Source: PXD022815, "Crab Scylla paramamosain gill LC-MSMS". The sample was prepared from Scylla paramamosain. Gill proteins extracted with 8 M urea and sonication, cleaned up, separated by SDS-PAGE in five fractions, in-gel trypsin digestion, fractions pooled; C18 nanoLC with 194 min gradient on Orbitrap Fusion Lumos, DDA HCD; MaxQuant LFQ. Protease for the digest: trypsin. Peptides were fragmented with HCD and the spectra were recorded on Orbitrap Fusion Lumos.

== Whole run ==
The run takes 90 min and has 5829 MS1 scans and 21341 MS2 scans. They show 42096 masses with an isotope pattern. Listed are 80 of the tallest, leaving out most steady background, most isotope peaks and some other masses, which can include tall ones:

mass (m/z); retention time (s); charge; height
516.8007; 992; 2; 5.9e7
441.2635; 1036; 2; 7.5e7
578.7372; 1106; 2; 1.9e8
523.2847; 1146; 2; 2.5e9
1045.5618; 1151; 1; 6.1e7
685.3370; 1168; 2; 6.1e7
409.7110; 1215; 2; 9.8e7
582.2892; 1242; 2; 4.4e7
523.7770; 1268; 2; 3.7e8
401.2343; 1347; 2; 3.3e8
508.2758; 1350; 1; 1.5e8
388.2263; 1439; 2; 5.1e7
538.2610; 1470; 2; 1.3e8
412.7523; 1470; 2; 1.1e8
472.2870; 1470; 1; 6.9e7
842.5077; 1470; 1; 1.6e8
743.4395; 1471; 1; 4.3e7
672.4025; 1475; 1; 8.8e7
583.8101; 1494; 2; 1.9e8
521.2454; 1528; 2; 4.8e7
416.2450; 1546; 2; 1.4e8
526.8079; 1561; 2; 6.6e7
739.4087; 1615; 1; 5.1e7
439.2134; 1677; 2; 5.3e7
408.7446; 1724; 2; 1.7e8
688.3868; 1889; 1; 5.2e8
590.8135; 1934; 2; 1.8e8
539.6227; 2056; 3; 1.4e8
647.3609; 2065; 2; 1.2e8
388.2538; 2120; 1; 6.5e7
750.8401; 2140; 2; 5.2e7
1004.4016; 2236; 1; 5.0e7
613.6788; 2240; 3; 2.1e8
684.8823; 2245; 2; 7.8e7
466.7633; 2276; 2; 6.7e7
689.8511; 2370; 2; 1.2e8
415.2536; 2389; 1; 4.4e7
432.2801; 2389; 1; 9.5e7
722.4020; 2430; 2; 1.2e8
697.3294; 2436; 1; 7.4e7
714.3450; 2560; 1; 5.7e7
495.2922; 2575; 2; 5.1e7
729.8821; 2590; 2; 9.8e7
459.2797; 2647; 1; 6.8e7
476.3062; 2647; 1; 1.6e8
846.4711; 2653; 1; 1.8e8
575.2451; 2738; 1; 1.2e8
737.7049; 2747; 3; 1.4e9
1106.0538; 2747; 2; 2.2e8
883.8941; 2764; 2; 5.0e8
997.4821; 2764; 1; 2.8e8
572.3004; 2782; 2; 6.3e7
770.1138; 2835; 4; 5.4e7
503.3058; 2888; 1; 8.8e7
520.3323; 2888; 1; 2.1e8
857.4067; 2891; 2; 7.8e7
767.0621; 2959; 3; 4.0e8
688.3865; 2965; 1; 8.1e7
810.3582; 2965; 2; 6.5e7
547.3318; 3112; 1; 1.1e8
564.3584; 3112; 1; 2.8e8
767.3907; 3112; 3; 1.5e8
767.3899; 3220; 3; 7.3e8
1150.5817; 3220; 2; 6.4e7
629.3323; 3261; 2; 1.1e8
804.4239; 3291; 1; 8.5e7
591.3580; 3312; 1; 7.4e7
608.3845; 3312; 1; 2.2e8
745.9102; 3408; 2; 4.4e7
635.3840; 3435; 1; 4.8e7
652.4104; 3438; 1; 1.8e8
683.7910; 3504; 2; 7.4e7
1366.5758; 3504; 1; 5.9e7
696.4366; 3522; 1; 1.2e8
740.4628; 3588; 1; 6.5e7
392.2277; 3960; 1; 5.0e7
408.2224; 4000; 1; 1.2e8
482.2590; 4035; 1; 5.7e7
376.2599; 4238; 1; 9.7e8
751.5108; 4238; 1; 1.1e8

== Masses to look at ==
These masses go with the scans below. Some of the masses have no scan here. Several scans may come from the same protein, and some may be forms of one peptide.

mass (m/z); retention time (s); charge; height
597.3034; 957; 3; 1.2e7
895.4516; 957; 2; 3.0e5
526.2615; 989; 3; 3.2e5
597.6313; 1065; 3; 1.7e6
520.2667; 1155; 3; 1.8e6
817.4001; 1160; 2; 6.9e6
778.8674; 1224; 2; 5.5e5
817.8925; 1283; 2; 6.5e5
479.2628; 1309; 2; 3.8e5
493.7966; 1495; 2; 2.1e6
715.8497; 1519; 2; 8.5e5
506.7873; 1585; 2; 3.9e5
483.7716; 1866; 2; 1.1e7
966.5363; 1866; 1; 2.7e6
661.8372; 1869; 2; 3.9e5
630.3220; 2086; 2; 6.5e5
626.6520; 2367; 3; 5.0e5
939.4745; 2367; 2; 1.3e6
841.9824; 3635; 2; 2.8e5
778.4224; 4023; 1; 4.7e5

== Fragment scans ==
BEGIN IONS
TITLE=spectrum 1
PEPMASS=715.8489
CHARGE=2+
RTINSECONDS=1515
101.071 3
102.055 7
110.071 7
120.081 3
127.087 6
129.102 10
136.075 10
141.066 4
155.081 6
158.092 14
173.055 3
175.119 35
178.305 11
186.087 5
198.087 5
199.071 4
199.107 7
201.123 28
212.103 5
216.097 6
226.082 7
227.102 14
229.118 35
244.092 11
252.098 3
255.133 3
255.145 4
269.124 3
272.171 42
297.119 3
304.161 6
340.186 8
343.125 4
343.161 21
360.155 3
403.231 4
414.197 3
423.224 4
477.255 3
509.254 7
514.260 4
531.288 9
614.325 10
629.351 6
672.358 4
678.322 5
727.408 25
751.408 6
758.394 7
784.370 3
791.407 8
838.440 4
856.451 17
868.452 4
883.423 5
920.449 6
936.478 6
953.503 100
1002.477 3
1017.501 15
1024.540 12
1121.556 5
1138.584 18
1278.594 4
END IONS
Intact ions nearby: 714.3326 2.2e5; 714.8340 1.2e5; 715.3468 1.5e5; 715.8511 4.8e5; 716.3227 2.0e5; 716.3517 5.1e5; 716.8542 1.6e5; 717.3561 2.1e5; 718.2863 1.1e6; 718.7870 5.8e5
Ranking:
#1 VENAPELM(+15.99)QVER | 99%
Protein: NADH dehydrogenase [ubiquinone] 1 beta subcomplex subunit 3 (O3P69_006691, A0AAW0U0F6)
Matched peaks:
101.071	imm. Q
102.055	imm. E
158.092	y1-NH3
175.119	y1
201.123	a2
229.118	b2
304.161	y2
340.186	int(PEL)
343.161	b3
403.231	y3
414.197	b4
477.255	y8-CH4SO(2+)
509.254	y8(2+)
514.260	y4-NH3
531.288	y4
614.325	y5-CH4SO
678.322	y5
727.408	y6-CH4SO
791.407	y6
856.451	y7-CH4SO
920.449	y7
953.503	y8-CH4SO
1017.501	y8
1024.540	y9-CH4SO
1138.584	y10-CH4SO

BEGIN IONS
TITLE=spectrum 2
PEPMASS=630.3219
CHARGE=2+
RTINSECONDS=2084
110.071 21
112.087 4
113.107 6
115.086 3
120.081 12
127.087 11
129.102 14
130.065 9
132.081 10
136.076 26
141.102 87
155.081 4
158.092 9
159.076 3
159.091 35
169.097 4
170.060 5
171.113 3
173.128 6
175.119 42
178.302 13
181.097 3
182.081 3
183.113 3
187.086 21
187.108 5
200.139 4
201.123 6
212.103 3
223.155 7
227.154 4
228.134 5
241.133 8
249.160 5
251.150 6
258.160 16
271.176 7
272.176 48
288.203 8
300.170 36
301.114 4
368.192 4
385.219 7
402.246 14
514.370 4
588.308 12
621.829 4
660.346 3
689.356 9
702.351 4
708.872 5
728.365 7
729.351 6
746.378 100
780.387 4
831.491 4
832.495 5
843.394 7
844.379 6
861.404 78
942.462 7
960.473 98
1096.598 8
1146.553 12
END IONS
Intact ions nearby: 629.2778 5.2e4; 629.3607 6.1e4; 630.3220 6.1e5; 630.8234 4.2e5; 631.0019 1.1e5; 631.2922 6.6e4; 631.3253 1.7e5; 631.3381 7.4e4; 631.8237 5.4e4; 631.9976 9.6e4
Ranking:
#1 IWVDGTGENLR | 99%
Protein: Glutamine synthetase (O3P69_012085, A0AAW0TCJ6)
Matched peaks:
112.087	imm. R-NH3
158.092	y1-NH3
159.076	int(GT)
159.091	imm. W
175.119	y1
200.139	int(NL-CO)
228.134	int(NL)
271.176	y2-NH3
272.176	a2
288.203	y2
300.170	b2
301.114	int(GEN)
385.219	y3-NH3
402.246	y3
588.308	y5
689.356	y6
728.365	y7-H2O
729.351	b7
746.378	y7
843.394	y8-H2O
844.379	y8-NH3
861.404	y8
942.462	y9-H2O
960.473	y9
1146.553	y10

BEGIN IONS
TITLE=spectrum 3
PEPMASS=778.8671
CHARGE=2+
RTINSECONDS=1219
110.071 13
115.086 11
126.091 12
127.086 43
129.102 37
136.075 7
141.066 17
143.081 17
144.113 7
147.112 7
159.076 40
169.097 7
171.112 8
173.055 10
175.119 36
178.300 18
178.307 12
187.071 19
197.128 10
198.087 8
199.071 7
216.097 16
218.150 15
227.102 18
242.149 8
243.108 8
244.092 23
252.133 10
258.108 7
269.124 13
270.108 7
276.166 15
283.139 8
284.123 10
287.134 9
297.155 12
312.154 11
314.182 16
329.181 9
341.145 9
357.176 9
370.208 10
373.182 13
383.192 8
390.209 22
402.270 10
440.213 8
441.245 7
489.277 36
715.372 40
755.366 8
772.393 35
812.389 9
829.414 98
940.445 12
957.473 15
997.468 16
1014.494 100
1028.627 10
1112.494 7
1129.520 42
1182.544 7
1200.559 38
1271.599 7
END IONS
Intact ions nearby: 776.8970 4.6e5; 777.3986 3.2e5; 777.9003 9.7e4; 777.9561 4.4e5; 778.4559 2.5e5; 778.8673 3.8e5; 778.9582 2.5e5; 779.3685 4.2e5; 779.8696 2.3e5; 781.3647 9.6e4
Ranking:
#1 LGN(+0.98)AADGQGGPEVNTR | 98%
Protein: WAP domain-containing protein (O3P69_010673, A0AAW0THI6)
Matched peaks:
115.086	int(AA-CO)
143.081	int(AA)
159.076	int(N(+0.98)A-CO)
171.112	b2
173.055	int(GN(+0.98))
175.119	y1
187.071	int(N(+0.98)A)
198.087	int(NT-H2O)
216.097	int(NT)
227.102	int(PE)
243.108	int(GQG)
244.092	int(GN(+0.98)A)
258.108	int(N(+0.98)AA)
276.166	y2
284.123	int(GPE)
329.181	a4
341.145	int(GGPE)
357.176	b4
373.182	y3-NH3
383.192	int(GPEV)
390.209	y3
440.213	int(PEVN)
489.277	y4
715.372	y6
755.366	y7-NH3
772.393	y7
812.389	y8-NH3
829.414	y8
940.445	y9-NH3
957.473	y9
997.468	y10-NH3
1014.494	y10
1112.494	y11-NH3
1129.520	y11
1182.544	y12-H2O
1200.559	y12
1271.599	y13

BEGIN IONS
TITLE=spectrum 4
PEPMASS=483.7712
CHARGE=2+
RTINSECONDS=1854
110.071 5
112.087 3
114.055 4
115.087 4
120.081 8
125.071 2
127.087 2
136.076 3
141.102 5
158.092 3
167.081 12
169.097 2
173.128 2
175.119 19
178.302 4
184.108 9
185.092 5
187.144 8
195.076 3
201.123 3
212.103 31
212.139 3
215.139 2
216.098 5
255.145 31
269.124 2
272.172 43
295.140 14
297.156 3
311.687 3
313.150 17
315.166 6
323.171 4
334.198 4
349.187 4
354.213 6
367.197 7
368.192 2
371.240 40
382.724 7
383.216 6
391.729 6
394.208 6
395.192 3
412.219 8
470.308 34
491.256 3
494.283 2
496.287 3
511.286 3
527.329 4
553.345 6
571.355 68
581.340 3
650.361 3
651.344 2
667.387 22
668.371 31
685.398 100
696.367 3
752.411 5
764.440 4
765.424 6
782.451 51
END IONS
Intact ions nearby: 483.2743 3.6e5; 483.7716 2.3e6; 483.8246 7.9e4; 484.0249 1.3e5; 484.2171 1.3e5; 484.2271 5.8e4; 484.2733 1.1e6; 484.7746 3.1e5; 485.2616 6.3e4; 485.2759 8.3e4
Ranking:
#1 (+42.01)-AAPNTVVPR | 99%
Protein: UBC core domain-containing protein (O3P69_019331, A0AAW0SVC0)
Matched peaks:
112.087	imm. R-NH3
114.055	b1
141.102	int(AP-CO)
158.092	y1-NH3
167.081	b2-H2O
169.097	int(AP)
173.128	int(TV-CO)
175.119	y1
184.108	int(PN-CO)
185.092	b2
201.123	int(TV)
212.103	int(PN)
216.098	int(NT)
255.145	y2-NH3
272.172	y2
295.140	int(PNT-H2O)
297.156	int(NTV-H2O)
313.150	int(PNT)
315.166	int(NTV)
334.198	y6-H2O(2+)
354.213	y3-NH3
371.240	y3
382.724	y7-H2O(2+)
383.216	y7-NH3(2+)
391.729	y7(2+)
412.219	int(PNTV)
470.308	y4
511.286	int(PNTVV)
553.345	y5-H2O
571.355	y5
667.387	y6-H2O
668.371	y6-NH3
685.398	y6
764.440	y7-H2O
765.424	y7-NH3
782.451	y7

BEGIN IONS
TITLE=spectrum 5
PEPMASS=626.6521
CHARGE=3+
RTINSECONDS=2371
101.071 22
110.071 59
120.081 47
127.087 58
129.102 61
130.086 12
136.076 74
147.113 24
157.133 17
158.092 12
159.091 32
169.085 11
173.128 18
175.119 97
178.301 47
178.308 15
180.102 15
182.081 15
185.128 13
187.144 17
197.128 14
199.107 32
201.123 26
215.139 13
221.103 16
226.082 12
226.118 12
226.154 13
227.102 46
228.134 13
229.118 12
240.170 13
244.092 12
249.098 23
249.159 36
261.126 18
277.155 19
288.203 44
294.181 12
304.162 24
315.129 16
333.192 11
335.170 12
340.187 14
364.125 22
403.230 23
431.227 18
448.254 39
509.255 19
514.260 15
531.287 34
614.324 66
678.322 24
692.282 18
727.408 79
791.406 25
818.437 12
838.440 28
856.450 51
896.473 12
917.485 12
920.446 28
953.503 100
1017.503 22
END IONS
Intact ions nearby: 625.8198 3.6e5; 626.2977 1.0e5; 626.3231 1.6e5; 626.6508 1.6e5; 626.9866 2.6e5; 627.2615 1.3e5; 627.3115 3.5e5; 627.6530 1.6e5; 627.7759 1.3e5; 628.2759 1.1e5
Relative to scan 1, this peptide measures about 447.25 Da heavier. Recurring here: scan 1's y2, y3, y4, y5, y6, y7, y8 and y8(2+).
Ranking:
#1 IYK(+43.01)VENAPELM(+15.99)QVER | 90%
Protein: NADH dehydrogenase [ubiquinone] 1 beta subcomplex subunit 3 (O3P69_006691, A0AAW0U0F6)
Matched peaks:
101.071	imm. Q
136.076	imm. Y
158.092	y1-NH3
175.119	y1
249.159	a2
277.155	b2
304.162	y2
315.129	int(ENA)
340.187	int(PEL)
403.230	y3
431.227	b7(2+)
448.254	b3
509.255	y8(2+)
514.260	y4-NH3
531.287	y4
614.324	y5-CH4SO
678.322	y5
727.408	y6-CH4SO
791.406	y6
856.450	y7-CH4SO
920.446	y7
953.503	y8-CH4SO
1017.503	y8

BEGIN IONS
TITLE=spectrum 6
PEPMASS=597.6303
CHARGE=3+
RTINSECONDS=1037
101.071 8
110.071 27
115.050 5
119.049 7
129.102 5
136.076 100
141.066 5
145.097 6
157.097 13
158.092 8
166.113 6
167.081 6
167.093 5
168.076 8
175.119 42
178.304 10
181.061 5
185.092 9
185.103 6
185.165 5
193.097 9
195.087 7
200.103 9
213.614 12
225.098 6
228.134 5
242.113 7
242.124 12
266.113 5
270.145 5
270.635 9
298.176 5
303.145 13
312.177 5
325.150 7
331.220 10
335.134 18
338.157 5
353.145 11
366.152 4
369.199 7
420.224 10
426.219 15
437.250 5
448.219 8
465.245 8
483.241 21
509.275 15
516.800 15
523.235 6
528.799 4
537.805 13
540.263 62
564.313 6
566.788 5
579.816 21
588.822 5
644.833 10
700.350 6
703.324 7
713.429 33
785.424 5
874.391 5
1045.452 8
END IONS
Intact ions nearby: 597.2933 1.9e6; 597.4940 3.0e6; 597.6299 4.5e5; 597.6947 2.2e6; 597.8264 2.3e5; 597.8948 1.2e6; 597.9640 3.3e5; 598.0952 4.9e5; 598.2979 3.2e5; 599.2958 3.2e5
Ranking:
#1 INM(+15.99)QGVN(+0.98)SQTGVVDRR | 70%
Protein: UBC core domain-containing protein (O3P69_019331, A0AAW0SVC0), if the peptide is right
Matched peaks:
101.071	imm. Q
158.092	y1-NH3
166.113	y2(2+)
175.119	y1
228.134	b2
331.220	y2
509.275	y9(2+)
566.788	y10(2+)
644.833	y12(2+)
700.350	y13-NH3(2+)
785.424	y7-NH3

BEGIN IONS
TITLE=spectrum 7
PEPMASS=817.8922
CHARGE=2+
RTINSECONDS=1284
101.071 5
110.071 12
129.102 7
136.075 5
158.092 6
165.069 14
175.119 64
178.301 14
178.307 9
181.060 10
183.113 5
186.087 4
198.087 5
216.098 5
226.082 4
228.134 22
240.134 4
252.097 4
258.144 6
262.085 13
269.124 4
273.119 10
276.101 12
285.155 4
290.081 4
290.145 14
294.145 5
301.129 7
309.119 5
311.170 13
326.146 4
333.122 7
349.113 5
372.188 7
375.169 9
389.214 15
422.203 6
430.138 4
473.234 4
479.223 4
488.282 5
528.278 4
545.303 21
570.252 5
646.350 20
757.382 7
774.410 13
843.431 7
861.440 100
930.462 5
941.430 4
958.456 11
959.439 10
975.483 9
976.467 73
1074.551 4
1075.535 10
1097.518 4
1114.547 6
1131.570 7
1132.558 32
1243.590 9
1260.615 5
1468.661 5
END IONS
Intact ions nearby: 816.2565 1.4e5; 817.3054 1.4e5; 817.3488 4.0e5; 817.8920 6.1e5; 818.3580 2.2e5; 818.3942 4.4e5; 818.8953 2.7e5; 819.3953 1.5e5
Ranking:
#1 INM(+15.99)QGVN(+0.98)SQTGVVDR | 99%
Protein: UBC core domain-containing protein (O3P69_019331, A0AAW0SVC0)
Matched peaks:
101.071	imm. Q
158.092	y1-NH3
175.119	y1
186.087	int(QG)
198.087	int(SQ-H2O)
216.098	int(SQ)
228.134	b2
240.134	int(TGV-H2O)
258.144	int(TGV)
262.085	int(NM(+15.99))
273.119	y2-NH3
276.101	int(M(+15.99)Q)
285.155	int(QGV)
290.145	y2
311.170	b3-CH4SO
333.122	int(M(+15.99)QG)
372.188	y3-NH3
375.169	b3
389.214	y3
488.282	y4
528.278	y5-NH3
545.303	y5
646.350	y6
757.382	y7-NH3
774.410	y7
843.431	y8-H2O
861.440	y8
958.456	y9-H2O
959.439	y9-NH3
976.467	y9
1075.535	y10
1114.547	y11-H2O
1132.558	y11
1243.590	y12-NH3
1260.615	y12

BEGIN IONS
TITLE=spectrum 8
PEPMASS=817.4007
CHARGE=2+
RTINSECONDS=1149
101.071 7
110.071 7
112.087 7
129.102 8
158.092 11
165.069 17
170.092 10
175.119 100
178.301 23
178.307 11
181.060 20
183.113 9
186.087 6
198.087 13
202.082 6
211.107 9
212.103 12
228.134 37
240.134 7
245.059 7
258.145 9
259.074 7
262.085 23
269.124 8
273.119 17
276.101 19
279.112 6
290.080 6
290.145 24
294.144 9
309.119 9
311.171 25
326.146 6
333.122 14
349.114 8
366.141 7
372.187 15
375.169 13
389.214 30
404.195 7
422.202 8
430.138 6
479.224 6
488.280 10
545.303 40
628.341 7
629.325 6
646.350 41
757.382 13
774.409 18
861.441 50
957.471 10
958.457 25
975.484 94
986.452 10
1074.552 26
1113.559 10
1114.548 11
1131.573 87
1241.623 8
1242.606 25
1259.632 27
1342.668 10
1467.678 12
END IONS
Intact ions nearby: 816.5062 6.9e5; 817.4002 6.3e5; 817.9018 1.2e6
Compared with scan 7, this peptide measures about 0.98 Da lighter. Recurring here: scan 7's y1, y2, y3, y4, y5, y6, y7 and y8. Shifted by that mass: scan 7's y9 to 975.484, y10 to 1074.552, y11 to 1131.573, y12 to 1259.632.
Ranking:
#1 INM(+15.99)QGVNSQTGVVDR | 99%
Protein: UBC core domain-containing protein (O3P69_019331, A0AAW0SVC0)
Matched peaks:
101.071	imm. Q
112.087	imm. R-NH3
158.092	y1-NH3
175.119	y1
186.087	int(QG)
202.082	int(NS)
211.107	b2-NH3
228.134	b2
240.134	int(TGV-H2O)
258.145	int(TGV)
262.085	int(NM(+15.99))
273.119	y2-NH3
276.101	int(M(+15.99)Q)
290.145	y2
311.171	b3-CH4SO
333.122	int(M(+15.99)QG)
372.187	y3-NH3
375.169	b3
389.214	y3
488.280	y4
545.303	y5
628.341	y6-H2O
629.325	y6-NH3
646.350	y6
757.382	y7-NH3
774.409	y7
861.441	y8
957.471	y9-H2O
958.457	y9-NH3
975.484	y9
1074.552	y10
1113.559	y11-H2O
1114.548	y11-NH3
1131.573	y11
1241.623	y12-H2O
1242.606	y12-NH3
1259.632	y12
1342.668	y13-CH4SO

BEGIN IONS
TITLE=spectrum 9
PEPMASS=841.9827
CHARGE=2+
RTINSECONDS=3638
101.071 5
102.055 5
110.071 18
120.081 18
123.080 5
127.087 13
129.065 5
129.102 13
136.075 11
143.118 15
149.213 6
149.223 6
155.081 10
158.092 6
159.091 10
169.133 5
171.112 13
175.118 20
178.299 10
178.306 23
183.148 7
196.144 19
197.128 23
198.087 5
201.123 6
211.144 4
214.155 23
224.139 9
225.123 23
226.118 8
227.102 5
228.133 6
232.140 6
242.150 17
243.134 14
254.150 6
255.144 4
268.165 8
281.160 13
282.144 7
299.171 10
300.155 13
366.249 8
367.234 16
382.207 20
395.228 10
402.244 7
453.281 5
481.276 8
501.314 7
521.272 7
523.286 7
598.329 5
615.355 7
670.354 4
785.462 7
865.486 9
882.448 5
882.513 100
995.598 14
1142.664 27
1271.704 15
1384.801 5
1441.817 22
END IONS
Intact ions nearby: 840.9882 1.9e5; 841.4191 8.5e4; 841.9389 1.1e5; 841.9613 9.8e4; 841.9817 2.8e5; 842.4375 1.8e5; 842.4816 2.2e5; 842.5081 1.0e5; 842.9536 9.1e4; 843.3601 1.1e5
Ranking:
#1 QLGLEFLPGLNVGIGR | 99%
Protein: Large ribosomal subunit protein bL27m (O3P69_000813, A0AAW0URG5)
Matched peaks:
101.071	a1
102.055	imm. E
120.081	imm. F
127.087	int(PG-CO)
143.118	int(LG-CO)
155.081	int(PG)
158.092	y1-NH3
171.112	int(LG)
175.118	y1
183.148	int(LP-CO)
211.144	int(LP)
214.155	a2
224.139	b2-H2O
225.123	b2-NH3
228.133	int(LN)
232.140	y2
242.150	b2
243.134	int(LE)
268.165	int(LPG)
281.160	b3-H2O
282.144	b3-NH3
299.171	b3
300.155	int(GLE)
382.207	int(PGLN)
395.228	b4-NH3
402.244	y4
481.276	int(PGLNV)
501.314	y5
523.286	b5-H2O
598.329	y6-NH3
615.355	y6
670.354	b6-H2O
785.462	y8
865.486	y9-NH3
882.513	y9
995.598	y10
1142.664	y11
1271.704	y12
1384.801	y13
1441.817	y14

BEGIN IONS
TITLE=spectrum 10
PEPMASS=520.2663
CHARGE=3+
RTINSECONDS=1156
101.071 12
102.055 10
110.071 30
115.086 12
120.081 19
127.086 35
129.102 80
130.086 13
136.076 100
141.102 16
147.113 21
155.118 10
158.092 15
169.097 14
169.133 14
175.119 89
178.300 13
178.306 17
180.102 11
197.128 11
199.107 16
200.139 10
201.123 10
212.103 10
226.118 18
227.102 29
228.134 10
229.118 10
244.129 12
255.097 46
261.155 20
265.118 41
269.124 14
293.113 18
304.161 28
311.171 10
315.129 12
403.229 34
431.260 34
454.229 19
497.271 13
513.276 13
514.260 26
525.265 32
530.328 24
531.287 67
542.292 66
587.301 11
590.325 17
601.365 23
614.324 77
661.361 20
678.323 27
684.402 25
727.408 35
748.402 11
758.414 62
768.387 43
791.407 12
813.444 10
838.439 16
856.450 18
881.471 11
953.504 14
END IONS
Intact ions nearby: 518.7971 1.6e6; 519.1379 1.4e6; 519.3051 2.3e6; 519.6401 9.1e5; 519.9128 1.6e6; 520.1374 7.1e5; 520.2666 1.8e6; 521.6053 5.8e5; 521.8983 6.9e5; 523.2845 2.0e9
Relative to scan 1, the neutral mass is about 128.09 Da heavier. The peaks in common include that scan's y1, y2, y3, y4, y5 and y6. Moved by the same mass: that scan's b4 to 542.292 (b5 here).
Ranking:
#1 KVENAPELM(+15.99)QVER | 99%
Protein: NADH dehydrogenase [ubiquinone] 1 beta subcomplex subunit 3 (O3P69_006691, A0AAW0U0F6)
Matched peaks:
101.071	imm. Q
102.055	imm. E
158.092	y1-NH3
175.119	y1
304.161	y2
311.171	b6-H2O(2+)
315.129	int(ENA)
403.229	y3
454.229	b4-NH3
513.276	y4-H2O
514.260	p-H2O(3+)
525.265	b5-NH3
531.287	y4
542.292	b5
614.324	y5-CH4SO
678.323	y5
727.408	y6-CH4SO
768.387	b7
791.407	y6
856.450	y7-CH4SO
881.471	b8
953.504	y8-CH4SO

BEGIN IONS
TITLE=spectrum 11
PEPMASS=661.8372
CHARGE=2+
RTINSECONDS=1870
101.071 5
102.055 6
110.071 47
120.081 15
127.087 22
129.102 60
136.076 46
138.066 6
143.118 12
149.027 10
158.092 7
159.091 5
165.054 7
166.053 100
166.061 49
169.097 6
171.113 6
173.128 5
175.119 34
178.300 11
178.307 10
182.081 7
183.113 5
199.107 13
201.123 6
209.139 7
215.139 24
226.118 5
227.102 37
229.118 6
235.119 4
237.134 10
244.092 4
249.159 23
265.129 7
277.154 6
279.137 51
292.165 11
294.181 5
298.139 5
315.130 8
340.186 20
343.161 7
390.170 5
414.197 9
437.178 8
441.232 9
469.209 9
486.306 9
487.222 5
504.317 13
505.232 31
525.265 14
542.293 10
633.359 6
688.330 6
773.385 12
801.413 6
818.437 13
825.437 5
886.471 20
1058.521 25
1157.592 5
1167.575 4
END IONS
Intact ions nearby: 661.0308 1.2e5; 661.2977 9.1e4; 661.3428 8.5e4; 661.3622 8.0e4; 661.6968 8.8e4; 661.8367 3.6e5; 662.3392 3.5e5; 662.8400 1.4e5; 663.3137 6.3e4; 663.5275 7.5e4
Ranking:
#1 IYKVENAPELM(+15.99) | 99%
Protein: NADH dehydrogenase [ubiquinone] 1 beta subcomplex subunit 3 (O3P69_006691, A0AAW0U0F6)
Matched peaks:
102.055	imm. E
136.076	imm. Y
166.053	y1
215.139	y2-CH4SO
249.159	a2
277.154	b2
279.137	y2
298.139	int(APE)
315.130	int(ENA)
340.186	int(PEL)
343.161	int(VEN)
390.170	y3-H2O
414.197	int(VENA)
441.232	y4-CH4SO
486.306	b4-H2O
487.222	y4-H2O
504.317	b4
505.232	y4
633.359	b5
801.413	b7-NH3
818.437	b7

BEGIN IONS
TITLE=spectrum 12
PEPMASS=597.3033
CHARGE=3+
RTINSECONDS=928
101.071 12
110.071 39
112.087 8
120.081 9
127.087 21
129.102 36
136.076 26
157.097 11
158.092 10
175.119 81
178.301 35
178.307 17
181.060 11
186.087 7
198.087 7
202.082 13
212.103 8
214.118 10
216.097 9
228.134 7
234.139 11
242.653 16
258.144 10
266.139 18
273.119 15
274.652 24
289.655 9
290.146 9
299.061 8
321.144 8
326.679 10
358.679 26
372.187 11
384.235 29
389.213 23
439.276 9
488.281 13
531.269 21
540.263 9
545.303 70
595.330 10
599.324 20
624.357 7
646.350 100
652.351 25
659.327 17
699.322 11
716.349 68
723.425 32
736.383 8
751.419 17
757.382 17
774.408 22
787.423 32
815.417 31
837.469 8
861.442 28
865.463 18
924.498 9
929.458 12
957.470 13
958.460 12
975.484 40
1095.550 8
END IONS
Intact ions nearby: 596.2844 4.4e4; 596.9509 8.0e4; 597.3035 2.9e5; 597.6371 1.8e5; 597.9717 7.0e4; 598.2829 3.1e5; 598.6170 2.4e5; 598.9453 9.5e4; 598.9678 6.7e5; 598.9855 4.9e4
Compared with scan 8, the neutral mass is about 156.10 Da heavier. Recurring here: that scan's y2, y3, y4, y5, y6, y7, y8 and y9. Moved by the same mass: that scan's b2 to 384.235 (b3 here), b3 to 531.269 (b4 here).
Ranking:
#1 RINM(+15.99)QGVNSQTGVVDR | 99%
Protein: UBC core domain-containing protein (O3P69_019331, A0AAW0SVC0)
Matched peaks:
101.071	imm. Q
112.087	imm. R-NH3
127.087	b2-NH3(2+)
129.102	int(GV-CO)
157.097	int(GV)
158.092	y1-NH3
175.119	y1
186.087	int(QG)
198.087	int(SQ-H2O)
202.082	int(NS)
214.118	int(VN)
216.097	int(SQ)
228.134	int(IN)
258.144	int(TGV)
266.139	b4(2+)
273.119	y2-NH3
290.146	y2
358.679	b6(2+)
372.187	y3-NH3
384.235	b3
389.213	y3
488.281	y4
531.269	b4
545.303	y5
595.330	b5-CH4SO
646.350	y6
652.351	b6-CH4SO
659.327	b5
699.322	b6-NH3
716.349	b6
751.419	b7-CH4SO
757.382	y7-NH3
774.408	y7
787.423	a7
815.417	b7
861.442	y8
865.463	b8-CH4SO
929.458	b8
957.470	y9-H2O
958.460	y9-NH3
975.484	y9

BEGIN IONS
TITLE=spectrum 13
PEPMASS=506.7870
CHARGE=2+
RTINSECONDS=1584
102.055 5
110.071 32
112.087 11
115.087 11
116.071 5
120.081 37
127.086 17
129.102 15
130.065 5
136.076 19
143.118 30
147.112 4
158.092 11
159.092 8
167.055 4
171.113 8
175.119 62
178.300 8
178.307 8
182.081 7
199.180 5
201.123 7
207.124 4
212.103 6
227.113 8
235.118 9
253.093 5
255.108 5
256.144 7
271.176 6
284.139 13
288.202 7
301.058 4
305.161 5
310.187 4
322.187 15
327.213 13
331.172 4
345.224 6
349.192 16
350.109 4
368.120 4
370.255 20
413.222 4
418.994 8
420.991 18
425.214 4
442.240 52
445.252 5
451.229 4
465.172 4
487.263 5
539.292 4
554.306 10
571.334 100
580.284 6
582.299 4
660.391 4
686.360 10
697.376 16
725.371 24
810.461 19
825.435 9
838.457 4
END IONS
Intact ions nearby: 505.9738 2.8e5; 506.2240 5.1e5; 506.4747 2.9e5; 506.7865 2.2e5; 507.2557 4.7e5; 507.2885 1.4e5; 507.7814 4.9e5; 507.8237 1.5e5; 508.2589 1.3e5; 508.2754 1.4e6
Ranking:
#1 GLRDPWLR | 99%
Protein: NADH dehydrogenase [ubiquinone] 1 beta subcomplex subunit 3 (O3P69_006691, A0AAW0U0F6)
Matched peaks:
112.087	imm. R-NH3
143.118	a2
158.092	y1-NH3
159.092	imm. W
171.113	b2
175.119	y1
256.144	int(PW-CO)
271.176	y2-NH3
284.139	int(PW)
288.202	y2
310.187	b3-NH3
327.213	b3
413.222	y6-NH3(2+)
425.214	b4-NH3
442.240	b4
539.292	b5
554.306	y4-NH3
571.334	y4
686.360	y5
697.376	a6
725.371	b6
810.461	a7
825.435	y6-NH3
838.457	b7

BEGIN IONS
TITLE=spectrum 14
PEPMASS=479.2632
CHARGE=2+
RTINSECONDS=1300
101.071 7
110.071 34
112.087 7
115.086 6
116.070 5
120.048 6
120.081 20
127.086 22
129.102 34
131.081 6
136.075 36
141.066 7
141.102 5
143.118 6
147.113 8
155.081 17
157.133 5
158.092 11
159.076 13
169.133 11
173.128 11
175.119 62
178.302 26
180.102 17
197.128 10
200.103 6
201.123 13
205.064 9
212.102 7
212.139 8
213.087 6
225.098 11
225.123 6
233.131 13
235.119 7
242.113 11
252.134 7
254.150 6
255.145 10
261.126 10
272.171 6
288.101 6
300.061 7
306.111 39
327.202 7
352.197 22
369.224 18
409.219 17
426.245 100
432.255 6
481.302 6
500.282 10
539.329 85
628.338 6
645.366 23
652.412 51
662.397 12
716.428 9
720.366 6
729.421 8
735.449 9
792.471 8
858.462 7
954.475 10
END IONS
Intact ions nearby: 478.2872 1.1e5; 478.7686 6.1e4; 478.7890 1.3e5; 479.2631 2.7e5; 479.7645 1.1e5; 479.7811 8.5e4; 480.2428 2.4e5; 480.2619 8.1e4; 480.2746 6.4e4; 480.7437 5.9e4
Ranking:
#1 TGM(+15.99)IIGPPR | 99%
Protein: UBC core domain-containing protein (O3P69_019331, A0AAW0SVC0)
Matched peaks:
112.087	imm. R-NH3
127.086	int(GP-CO)
131.081	a2
141.066	b2-H2O
155.081	int(GP)
158.092	y1-NH3
159.076	b2
175.119	y1
205.064	int(GM(+15.99))
233.131	int(M(+15.99)I-CO)
242.113	b3-CH4SO
252.134	int(GPP)
255.145	y2-NH3
261.126	int(M(+15.99)I)
272.171	y2
288.101	b3-H2O
306.111	b3
352.197	y3-NH3
369.224	y3
409.219	y4-NH3
426.245	y4
539.329	y5
652.412	y6
735.449	y7-CH4SO
792.471	y8-CH4SO

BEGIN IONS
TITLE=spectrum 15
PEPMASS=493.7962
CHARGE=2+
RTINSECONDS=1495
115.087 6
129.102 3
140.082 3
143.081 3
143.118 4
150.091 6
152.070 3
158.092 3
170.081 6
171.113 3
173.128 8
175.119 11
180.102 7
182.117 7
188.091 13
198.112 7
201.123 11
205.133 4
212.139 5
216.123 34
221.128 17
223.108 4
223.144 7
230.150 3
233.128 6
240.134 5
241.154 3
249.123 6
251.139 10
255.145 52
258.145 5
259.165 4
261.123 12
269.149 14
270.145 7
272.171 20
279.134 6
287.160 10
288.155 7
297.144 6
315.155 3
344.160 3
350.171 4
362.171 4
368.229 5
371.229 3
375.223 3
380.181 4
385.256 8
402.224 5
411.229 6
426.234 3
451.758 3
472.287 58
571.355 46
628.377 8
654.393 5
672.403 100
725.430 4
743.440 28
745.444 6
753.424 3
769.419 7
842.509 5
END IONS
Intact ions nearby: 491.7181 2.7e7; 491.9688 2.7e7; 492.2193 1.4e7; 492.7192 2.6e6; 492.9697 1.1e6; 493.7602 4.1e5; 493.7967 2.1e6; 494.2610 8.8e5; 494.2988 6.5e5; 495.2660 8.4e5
Ranking:
#1 AAVGTVLVEK | 20%
#2 RGREIISR | 10%
Protein: NADH dehydrogenase [ubiquinone] 1 beta subcomplex subunit 3 (O3P69_006691, A0AAW0U0F6), if the peptide is right
Matched peaks for the first candidate:
115.087	a2
129.102	y1-H2O
143.081	b2
258.145	y2-H2O
375.223	y3
745.444	y7

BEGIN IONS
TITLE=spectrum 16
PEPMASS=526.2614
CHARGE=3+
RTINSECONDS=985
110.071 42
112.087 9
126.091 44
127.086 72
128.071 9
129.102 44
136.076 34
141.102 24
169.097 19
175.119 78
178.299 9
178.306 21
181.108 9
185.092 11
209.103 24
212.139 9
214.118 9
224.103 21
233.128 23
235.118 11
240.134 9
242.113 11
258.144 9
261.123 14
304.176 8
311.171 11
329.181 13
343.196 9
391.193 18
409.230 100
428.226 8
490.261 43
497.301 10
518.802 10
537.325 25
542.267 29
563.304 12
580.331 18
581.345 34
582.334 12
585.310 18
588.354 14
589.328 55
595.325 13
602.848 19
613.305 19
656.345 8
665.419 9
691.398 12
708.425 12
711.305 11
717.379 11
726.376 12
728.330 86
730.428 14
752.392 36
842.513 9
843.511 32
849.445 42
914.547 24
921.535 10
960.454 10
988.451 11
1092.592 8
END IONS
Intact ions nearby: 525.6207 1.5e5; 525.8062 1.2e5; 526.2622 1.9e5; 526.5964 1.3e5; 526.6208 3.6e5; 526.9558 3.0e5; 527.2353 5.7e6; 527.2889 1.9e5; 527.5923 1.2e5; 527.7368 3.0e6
Ranking:
#1 RPSSNADPYVVSER | 99%
Protein: Glutamine synthetase (O3P69_012085, A0AAW0TCJ6)
Matched peaks:
112.087	imm. R-NH3
136.076	imm. Y
175.119	y1
391.193	y3
428.226	b4
490.261	y4
542.267	b5
585.310	a6
589.328	y5
613.305	b6
711.305	b7-NH3
728.330	b7
752.392	y6
849.445	y7
960.454	a9
988.451	b9

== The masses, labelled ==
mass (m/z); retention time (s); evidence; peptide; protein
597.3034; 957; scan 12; RINM(+15.99)QGVNSQTGVVDR; UBC core domain-containing protein (A0AAW0SVC0)
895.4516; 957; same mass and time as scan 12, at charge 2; RINM(+15.99)QGVNSQTGVVDR; UBC core domain-containing protein (A0AAW0SVC0)
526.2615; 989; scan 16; RPSSNADPYVVSER; Glutamine synthetase (A0AAW0TCJ6)
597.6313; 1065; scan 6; INM(+15.99)QGVN(+0.98)SQTGVVDRR (uncertain); UBC core domain-containing protein (A0AAW0SVC0), if the peptide is right
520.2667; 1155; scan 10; KVENAPELM(+15.99)QVER; NADH dehydrogenase [ubiquinone] 1 beta subcomplex subunit 3 (A0AAW0U0F6)
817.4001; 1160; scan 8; INM(+15.99)QGVNSQTGVVDR; UBC core domain-containing protein (A0AAW0SVC0)
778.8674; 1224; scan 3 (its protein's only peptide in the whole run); LGN(+0.98)AADGQGGPEVNTR; WAP domain-containing protein (A0AAW0THI6) (rests on one peptide)
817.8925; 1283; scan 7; INM(+15.99)QGVN(+0.98)SQTGVVDR; UBC core domain-containing protein (A0AAW0SVC0)
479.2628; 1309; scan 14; TGM(+15.99)IIGPPR; UBC core domain-containing protein (A0AAW0SVC0)
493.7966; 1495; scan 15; AAVGTVLVEK (only a guess); NADH dehydrogenase [ubiquinone] 1 beta subcomplex subunit 3 (A0AAW0U0F6), if the peptide is right
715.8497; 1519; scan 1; VENAPELM(+15.99)QVER; NADH dehydrogenase [ubiquinone] 1 beta subcomplex subunit 3 (A0AAW0U0F6)
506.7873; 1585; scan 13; GLRDPWLR; NADH dehydrogenase [ubiquinone] 1 beta subcomplex subunit 3 (A0AAW0U0F6)
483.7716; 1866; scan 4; (+42.01)-AAPNTVVPR; UBC core domain-containing protein (A0AAW0SVC0)
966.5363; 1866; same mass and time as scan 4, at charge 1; (+42.01)-AAPNTVVPR; UBC core domain-containing protein (A0AAW0SVC0)
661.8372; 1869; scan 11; IYKVENAPELM(+15.99); NADH dehydrogenase [ubiquinone] 1 beta subcomplex subunit 3 (A0AAW0U0F6)
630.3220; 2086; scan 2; IWVDGTGENLR; Glutamine synthetase (A0AAW0TCJ6)
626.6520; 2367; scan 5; IYK(+43.01)VENAPELM(+15.99)QVER; NADH dehydrogenase [ubiquinone] 1 beta subcomplex subunit 3 (A0AAW0U0F6)
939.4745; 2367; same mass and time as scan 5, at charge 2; IYK(+43.01)VENAPELM(+15.99)QVER; NADH dehydrogenase [ubiquinone] 1 beta subcomplex subunit 3 (A0AAW0U0F6)
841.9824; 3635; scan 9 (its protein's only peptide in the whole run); QLGLEFLPGLNVGIGR; Large ribosomal subunit protein bL27m (A0AAW0URG5) (rests on one peptide)
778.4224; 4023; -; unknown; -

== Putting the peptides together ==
- Scans 1, 5, 10, 11 and 13: 5 peptides of NADH dehydrogenase [ubiquinone] 1 beta subcomplex subunit 3 (O3P69_006691, A0AAW0U0F6). These scans cover residues 159-173 and 179-186 of its 237 residues. Scan 15 may belong here too.
- Scans 2 and 16: 2 peptides of Glutamine synthetase (O3P69_012085, A0AAW0TCJ6). These scans cover residues 171-181 and 481-494 of its 504 residues.
- Scans 4, 7, 8, 12 and 14: 4 peptides of UBC core domain-containing protein (O3P69_019331, A0AAW0SVC0). These scans cover residues 2-10, 46-54 and 84-99 of its 142 residues. Scan 6 may belong here too.